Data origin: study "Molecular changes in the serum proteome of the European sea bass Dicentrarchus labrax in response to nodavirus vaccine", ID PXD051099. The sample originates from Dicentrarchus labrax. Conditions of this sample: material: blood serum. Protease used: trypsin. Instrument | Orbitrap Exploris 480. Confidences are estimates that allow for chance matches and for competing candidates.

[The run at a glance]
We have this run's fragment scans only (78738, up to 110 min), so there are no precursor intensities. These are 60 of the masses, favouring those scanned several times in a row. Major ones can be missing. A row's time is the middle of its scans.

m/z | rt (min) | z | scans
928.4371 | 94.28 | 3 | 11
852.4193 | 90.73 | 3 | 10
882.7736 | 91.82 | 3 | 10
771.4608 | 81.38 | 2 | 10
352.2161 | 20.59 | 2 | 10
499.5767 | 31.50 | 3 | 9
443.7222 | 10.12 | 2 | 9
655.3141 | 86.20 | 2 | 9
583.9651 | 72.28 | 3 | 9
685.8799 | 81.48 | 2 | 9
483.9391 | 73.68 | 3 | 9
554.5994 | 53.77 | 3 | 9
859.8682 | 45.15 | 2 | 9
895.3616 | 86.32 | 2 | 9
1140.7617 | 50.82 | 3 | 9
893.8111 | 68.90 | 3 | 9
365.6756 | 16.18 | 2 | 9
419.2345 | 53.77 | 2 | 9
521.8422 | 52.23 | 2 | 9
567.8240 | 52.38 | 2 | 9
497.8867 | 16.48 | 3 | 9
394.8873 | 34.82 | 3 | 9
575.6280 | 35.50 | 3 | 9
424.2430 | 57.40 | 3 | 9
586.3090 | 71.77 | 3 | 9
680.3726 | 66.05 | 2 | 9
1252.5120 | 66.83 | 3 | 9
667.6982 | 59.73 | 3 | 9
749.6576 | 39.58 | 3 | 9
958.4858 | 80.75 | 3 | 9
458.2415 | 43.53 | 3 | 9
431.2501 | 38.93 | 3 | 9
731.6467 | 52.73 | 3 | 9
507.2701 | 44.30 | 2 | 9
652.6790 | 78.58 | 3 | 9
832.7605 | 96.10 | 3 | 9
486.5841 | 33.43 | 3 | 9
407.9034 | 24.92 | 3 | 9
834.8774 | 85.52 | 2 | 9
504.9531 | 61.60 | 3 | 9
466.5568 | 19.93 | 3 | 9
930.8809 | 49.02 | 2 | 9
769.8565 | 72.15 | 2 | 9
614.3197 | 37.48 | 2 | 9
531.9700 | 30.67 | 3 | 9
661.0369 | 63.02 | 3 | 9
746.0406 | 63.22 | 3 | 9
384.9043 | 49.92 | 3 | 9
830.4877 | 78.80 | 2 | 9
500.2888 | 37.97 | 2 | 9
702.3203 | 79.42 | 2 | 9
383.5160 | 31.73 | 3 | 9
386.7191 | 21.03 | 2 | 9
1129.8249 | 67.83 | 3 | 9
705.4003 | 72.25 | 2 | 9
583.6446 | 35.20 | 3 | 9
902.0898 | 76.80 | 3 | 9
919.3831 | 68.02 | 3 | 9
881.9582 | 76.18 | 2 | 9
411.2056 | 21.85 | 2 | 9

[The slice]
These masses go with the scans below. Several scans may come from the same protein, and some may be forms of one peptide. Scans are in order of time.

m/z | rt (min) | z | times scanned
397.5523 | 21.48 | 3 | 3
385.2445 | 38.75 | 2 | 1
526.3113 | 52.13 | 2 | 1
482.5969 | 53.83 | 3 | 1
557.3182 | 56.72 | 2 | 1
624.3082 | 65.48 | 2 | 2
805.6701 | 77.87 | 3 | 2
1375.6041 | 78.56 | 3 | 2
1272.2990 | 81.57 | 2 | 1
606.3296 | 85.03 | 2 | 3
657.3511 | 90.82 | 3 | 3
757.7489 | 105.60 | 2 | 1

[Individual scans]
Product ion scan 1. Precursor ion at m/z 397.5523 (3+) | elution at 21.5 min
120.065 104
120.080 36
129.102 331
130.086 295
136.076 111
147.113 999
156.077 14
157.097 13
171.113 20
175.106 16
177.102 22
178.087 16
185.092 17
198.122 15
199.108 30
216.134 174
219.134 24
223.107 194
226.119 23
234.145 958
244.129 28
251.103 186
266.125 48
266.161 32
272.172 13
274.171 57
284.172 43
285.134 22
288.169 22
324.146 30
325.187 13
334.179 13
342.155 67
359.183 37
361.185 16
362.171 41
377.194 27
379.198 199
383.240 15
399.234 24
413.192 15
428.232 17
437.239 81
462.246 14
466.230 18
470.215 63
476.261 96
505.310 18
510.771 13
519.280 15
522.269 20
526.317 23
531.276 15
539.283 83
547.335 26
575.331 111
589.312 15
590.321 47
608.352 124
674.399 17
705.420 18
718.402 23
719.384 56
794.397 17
First choice: IGFHQPQVHK, probability 99%
Protein: thiopurine S-methyltransferase (LOC127357923, A0A8C4GSQ7)
Peak annotations:
imm(F): 120.080
y1-H2O+: 129.102
y1-NH3+: 130.086
y1+: 147.113
b2+: 171.113
y2-H2O+: 266.161
y2+: 284.172
int. PQV: 325.187
int. GFH: 342.155
y3+: 383.240
int. FHQ: 413.192
y7++: 437.239
int. PQVH: 462.246
int. GFHQ: 470.215
y8++: 510.771
y9++: 539.283
y5+: 608.352
y6-NH3+: 719.384

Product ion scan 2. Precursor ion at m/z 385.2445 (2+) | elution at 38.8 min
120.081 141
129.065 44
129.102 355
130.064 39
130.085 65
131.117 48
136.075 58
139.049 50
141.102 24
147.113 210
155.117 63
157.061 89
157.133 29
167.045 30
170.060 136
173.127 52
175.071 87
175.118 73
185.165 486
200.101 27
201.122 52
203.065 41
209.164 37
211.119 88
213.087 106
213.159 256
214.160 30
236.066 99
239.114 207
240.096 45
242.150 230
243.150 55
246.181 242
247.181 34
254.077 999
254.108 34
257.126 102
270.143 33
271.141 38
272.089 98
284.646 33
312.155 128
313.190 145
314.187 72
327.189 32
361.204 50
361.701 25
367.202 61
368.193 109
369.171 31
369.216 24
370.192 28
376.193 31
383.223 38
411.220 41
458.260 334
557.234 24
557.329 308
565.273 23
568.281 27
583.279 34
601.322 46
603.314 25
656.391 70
First choice: LVVPDVK, probability 95%
Protein: Hematopoietic progenitor cell antigen CD34 (cd34, A0A8P4G5U2)
Peak annotations:
y1-H2O+: 129.102
y1-NH3+: 130.085
y1+: 147.113
a2+: 185.165
b2+: 213.159
y2+: 246.181
int. VPD: 312.155
y3+: 361.204
y4+: 458.260
y5+: 557.329
y6+: 656.391

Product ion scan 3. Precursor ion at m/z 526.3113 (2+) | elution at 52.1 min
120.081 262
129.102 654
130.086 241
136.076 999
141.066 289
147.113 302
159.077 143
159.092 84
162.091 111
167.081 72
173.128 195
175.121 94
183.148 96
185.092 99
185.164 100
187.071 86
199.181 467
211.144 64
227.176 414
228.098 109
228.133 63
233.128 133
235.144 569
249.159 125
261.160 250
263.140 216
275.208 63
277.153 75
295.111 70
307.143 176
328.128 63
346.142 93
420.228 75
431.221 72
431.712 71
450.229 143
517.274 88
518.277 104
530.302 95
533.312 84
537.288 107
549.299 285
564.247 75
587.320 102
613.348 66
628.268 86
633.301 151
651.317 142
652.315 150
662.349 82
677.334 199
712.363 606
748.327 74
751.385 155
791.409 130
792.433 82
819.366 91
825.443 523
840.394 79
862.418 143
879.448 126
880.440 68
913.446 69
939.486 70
First choice: LLIYVTSSR, probability 99%
Protein: Ig-like domain-containing protein (A0A8C4DMD7)
Peak annotations:
imm(Y): 136.076
y1+: 175.121
a2+: 199.181
b2+: 227.176
y4+: 450.229
y5+: 549.299
y6+: 712.363
y7+: 825.443

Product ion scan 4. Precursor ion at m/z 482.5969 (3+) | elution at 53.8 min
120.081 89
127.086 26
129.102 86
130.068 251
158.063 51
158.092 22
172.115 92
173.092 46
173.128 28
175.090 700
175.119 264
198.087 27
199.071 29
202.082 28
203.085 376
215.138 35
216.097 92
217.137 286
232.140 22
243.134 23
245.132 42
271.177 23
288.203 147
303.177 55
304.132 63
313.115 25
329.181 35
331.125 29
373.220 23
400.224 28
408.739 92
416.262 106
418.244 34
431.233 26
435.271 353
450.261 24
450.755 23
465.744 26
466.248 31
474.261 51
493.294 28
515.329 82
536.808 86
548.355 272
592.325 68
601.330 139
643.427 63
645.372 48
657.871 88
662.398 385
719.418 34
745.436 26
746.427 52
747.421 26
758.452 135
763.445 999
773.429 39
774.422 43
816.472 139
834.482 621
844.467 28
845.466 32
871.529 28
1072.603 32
First choice: MLESNIDKVLAGR, probability 99%
Protein: thiopurine S-methyltransferase (LOC127357923, A0A8C4GSQ7)
Peak annotations:
y1-NH3+: 158.092
y1+: 175.119
a2+: 217.137
y2+: 232.140
b2+: 245.132
y3+: 303.177
int. ESN-H2O: 313.115
int. ESN: 331.125
y4+: 416.262
y9++: 493.294
y5+: 515.329
y10++: 536.808
y11-H2O++: 592.325
y11++: 601.330
y6+: 643.427
y12++: 657.871
y7+: 758.452
y8+: 871.529
y10+: 1072.603
Likely interfering peptide: MATNLFIR, 2+, precursor 483.27. Ions: b2+ 203.085, y2+ 288.203, b3+ 304.132, y3+ 435.271, y4+ 548.355, y5+ 662.398, y6+ 763.445, y7+ 834.482

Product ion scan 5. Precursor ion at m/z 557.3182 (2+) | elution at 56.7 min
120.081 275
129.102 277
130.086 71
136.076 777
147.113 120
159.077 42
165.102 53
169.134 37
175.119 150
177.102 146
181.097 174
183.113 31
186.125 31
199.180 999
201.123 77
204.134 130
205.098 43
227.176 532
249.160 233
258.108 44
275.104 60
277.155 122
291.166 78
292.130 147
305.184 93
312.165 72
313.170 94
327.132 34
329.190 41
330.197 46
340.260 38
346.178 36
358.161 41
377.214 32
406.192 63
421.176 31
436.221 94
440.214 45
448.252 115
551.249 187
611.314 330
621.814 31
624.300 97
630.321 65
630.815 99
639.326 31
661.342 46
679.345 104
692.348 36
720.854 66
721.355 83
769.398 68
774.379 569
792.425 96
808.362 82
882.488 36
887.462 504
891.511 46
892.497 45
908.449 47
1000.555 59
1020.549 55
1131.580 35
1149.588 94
First choice: LLIYYATTR, probability 99%
Protein: Ig-like domain-containing protein (A0A8P4GL24)
Peak annotations:
imm(Y): 136.076
y1+: 175.119
a2+: 199.180
b2+: 227.176
int. IY-CO: 249.160
int. IY: 277.155
int. YY: 327.132
b3+: 340.260
y3+: 377.214
y4+: 448.252
y5+: 611.314
y6+: 774.379
y7+: 887.462
y8+: 1000.555
Likely interfering peptide: LLYQEEVLKDMTGK, 3+, precursor 556.30. Ions: y1+ 147.113, y2+ 204.134, y3+ 305.184, y4+ 436.221, y5+ 551.249, y6+ 679.345, y7+ 792.425, y10+ 1149.588

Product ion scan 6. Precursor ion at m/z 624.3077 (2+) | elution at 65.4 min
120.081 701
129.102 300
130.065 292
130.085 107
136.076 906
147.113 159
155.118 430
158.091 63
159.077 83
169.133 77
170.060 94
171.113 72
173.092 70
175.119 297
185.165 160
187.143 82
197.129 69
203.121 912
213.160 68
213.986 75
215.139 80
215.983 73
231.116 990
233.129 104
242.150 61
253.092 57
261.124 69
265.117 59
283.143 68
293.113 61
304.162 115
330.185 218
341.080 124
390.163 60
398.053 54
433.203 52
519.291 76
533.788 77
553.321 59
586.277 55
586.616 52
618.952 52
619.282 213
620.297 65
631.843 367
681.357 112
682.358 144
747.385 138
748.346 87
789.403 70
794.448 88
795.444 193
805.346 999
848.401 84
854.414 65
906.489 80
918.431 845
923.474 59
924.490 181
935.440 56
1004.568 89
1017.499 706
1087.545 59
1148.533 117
First choice: VMVLGEWEER, probability 99%
Protein: thiopurine S-methyltransferase (LOC127357923, A0A8C4GSQ7)
Peak annotations:
y1-NH3+: 158.091
int. LG: 171.113
y1+: 175.119
int. VL-CO: 185.165
a2+: 203.121
int. VL: 213.160
b2+: 231.116
y2+: 304.162
b3+: 330.185
y3+: 433.203
y4+: 619.282
y6+: 805.346
y7+: 918.431
y8+: 1017.499
y9+: 1148.533

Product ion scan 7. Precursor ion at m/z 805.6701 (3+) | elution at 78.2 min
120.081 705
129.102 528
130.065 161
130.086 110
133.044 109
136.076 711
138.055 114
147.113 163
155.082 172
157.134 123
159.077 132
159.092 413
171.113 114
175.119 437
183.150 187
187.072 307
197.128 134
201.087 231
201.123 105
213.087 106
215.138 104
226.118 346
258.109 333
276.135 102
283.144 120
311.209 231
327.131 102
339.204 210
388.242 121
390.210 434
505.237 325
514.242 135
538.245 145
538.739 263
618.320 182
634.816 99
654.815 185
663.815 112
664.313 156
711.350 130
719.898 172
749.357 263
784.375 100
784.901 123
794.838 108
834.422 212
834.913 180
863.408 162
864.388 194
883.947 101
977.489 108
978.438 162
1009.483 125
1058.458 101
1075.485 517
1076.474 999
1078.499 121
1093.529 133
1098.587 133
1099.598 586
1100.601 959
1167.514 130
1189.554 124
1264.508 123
First choice: no peptide assigned

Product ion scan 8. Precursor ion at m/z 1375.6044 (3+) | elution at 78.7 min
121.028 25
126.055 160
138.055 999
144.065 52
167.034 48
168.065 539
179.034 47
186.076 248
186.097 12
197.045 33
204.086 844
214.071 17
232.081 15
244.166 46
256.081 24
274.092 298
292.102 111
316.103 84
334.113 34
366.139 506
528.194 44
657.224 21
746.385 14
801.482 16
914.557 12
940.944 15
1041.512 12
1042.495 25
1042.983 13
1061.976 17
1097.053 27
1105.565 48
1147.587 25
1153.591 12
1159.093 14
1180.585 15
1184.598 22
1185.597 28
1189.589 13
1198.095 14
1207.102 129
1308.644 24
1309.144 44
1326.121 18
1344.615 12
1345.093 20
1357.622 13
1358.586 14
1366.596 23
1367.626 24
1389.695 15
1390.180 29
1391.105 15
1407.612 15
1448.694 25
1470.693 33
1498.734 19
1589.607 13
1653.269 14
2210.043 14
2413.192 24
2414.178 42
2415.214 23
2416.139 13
First choice: none found

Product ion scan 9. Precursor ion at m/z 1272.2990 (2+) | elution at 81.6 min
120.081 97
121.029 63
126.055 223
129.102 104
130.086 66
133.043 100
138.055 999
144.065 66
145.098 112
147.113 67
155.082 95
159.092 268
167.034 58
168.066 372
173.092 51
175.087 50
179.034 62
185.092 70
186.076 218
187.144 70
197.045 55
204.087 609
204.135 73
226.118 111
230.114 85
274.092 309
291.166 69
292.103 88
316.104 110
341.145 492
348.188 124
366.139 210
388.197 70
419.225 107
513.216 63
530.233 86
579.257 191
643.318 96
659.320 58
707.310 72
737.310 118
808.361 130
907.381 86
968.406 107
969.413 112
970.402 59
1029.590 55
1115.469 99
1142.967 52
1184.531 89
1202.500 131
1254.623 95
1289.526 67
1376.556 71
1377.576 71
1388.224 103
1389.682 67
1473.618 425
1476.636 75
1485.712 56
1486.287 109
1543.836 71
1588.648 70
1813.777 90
First choice: no reliable match

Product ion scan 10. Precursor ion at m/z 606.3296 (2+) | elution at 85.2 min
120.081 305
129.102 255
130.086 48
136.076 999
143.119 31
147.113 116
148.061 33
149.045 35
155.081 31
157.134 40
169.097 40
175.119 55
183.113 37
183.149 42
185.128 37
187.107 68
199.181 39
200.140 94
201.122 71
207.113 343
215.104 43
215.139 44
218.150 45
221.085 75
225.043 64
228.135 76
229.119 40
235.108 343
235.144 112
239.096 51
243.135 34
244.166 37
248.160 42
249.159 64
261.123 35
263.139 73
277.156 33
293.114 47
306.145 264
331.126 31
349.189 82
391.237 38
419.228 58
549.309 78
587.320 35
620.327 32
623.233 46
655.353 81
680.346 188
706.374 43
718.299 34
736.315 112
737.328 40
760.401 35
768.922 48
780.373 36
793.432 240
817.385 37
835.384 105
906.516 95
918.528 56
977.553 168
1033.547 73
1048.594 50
First choice: YAALIMSLMAK, probability 99%
Protein: thiopurine S-methyltransferase (LOC127357923, A0A8C4GSQ7)
Peak annotations:
y1-H2O+: 129.102
y1-NH3+: 130.086
imm(Y): 136.076
y1+: 147.113
int. AL-CO: 157.134
int. AL: 185.128
y2-H2O+: 200.140
y2-NH3+: 201.122
a2+: 207.113
y2+: 218.150
b2+: 235.108
b3+: 306.145
y3+: 349.189
a4+: 391.237
b4+: 419.228
y5+: 549.309
y6+: 680.346
y7+: 793.432
y8+: 906.516
y9+: 977.553
y10+: 1048.594

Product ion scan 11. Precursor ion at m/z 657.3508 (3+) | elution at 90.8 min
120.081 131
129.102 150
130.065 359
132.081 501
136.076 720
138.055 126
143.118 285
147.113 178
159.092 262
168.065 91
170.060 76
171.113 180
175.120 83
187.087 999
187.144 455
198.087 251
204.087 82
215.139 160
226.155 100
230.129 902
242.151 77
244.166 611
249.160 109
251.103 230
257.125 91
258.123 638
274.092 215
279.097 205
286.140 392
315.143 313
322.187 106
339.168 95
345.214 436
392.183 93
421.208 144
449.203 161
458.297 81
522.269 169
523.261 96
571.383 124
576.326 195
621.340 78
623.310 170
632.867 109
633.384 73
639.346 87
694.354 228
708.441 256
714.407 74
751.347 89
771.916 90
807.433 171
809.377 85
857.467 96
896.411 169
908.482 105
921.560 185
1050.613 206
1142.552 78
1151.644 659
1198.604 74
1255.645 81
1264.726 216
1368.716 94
First choice: AWGLDYLTENVHLITPK, probability 99%
Protein: thiopurine S-methyltransferase (LOC127357923, A0A8C4GSQ7)
Peak annotations:
y1-H2O+: 129.102
imm(Y): 136.076
int. GL-CO: 143.118
y1+: 147.113
imm(W): 159.092
int. GL: 171.113
int. LT-CO: 187.144
int. LT: 215.139
y2-H2O+: 226.155
a2+: 230.129
y2+: 244.166
int. DY-CO: 251.103
b2+: 258.123
int. DY: 279.097
int. GLD: 286.140
b3+: 315.143
y3+: 345.214
int. LDY: 392.183
int. GLDY: 449.203
y4+: 458.297
y5+: 571.383
y10++: 576.326
y11++: 632.867
y6+: 708.441
y12++: 714.407
y13++: 771.916
y8+: 921.560
y10+: 1151.644
y11+: 1264.726

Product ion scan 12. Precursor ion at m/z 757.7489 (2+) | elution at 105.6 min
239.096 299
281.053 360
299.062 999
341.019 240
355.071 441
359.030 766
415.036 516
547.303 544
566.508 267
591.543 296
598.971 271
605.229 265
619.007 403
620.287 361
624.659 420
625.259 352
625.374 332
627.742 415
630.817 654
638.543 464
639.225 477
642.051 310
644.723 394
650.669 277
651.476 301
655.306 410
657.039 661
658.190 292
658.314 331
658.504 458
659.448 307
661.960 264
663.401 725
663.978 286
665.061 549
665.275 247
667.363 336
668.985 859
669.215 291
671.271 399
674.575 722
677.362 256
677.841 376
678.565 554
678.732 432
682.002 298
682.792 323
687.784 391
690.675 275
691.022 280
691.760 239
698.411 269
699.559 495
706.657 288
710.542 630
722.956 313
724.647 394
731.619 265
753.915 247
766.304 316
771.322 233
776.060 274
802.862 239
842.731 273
First choice: unidentified

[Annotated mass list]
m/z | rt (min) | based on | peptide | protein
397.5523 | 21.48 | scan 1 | IGFHQPQVHK | thiopurine S-methyltransferase (A0A8C4GSQ7)
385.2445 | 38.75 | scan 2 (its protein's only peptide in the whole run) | LVVPDVK | cd34 (rests on one peptide)
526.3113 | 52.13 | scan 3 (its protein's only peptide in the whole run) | LLIYVTSSR | Ig-like domain-containing protein (A0A8C4DMD7) (rests on one peptide)
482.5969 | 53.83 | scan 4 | MLESNIDKVLAGR | thiopurine S-methyltransferase (A0A8C4GSQ7)
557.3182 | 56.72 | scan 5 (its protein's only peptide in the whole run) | LLIYYATTR | Ig-like domain-containing protein (A0A8P4GL24) (rests on one peptide)
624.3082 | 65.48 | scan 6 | VMVLGEWEER | thiopurine S-methyltransferase (A0A8C4GSQ7)
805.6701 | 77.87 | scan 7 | not assigned | -
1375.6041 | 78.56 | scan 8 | not assigned | -
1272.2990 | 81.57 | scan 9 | not assigned | -
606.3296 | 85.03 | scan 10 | YAALIMSLMAK | thiopurine S-methyltransferase (A0A8C4GSQ7)
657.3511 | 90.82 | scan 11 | AWGLDYLTENVHLITPK | thiopurine S-methyltransferase (A0A8C4GSQ7)
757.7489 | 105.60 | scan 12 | not assigned | -

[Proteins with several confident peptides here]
- Scans 1, 4, 6, 10 and 11: 5 peptides of thiopurine S-methyltransferase (LOC127357923, A0A8C4GSQ7). These scans cover residues 39-48, 54-76, 182-192 and 245-261 of its 263 residues.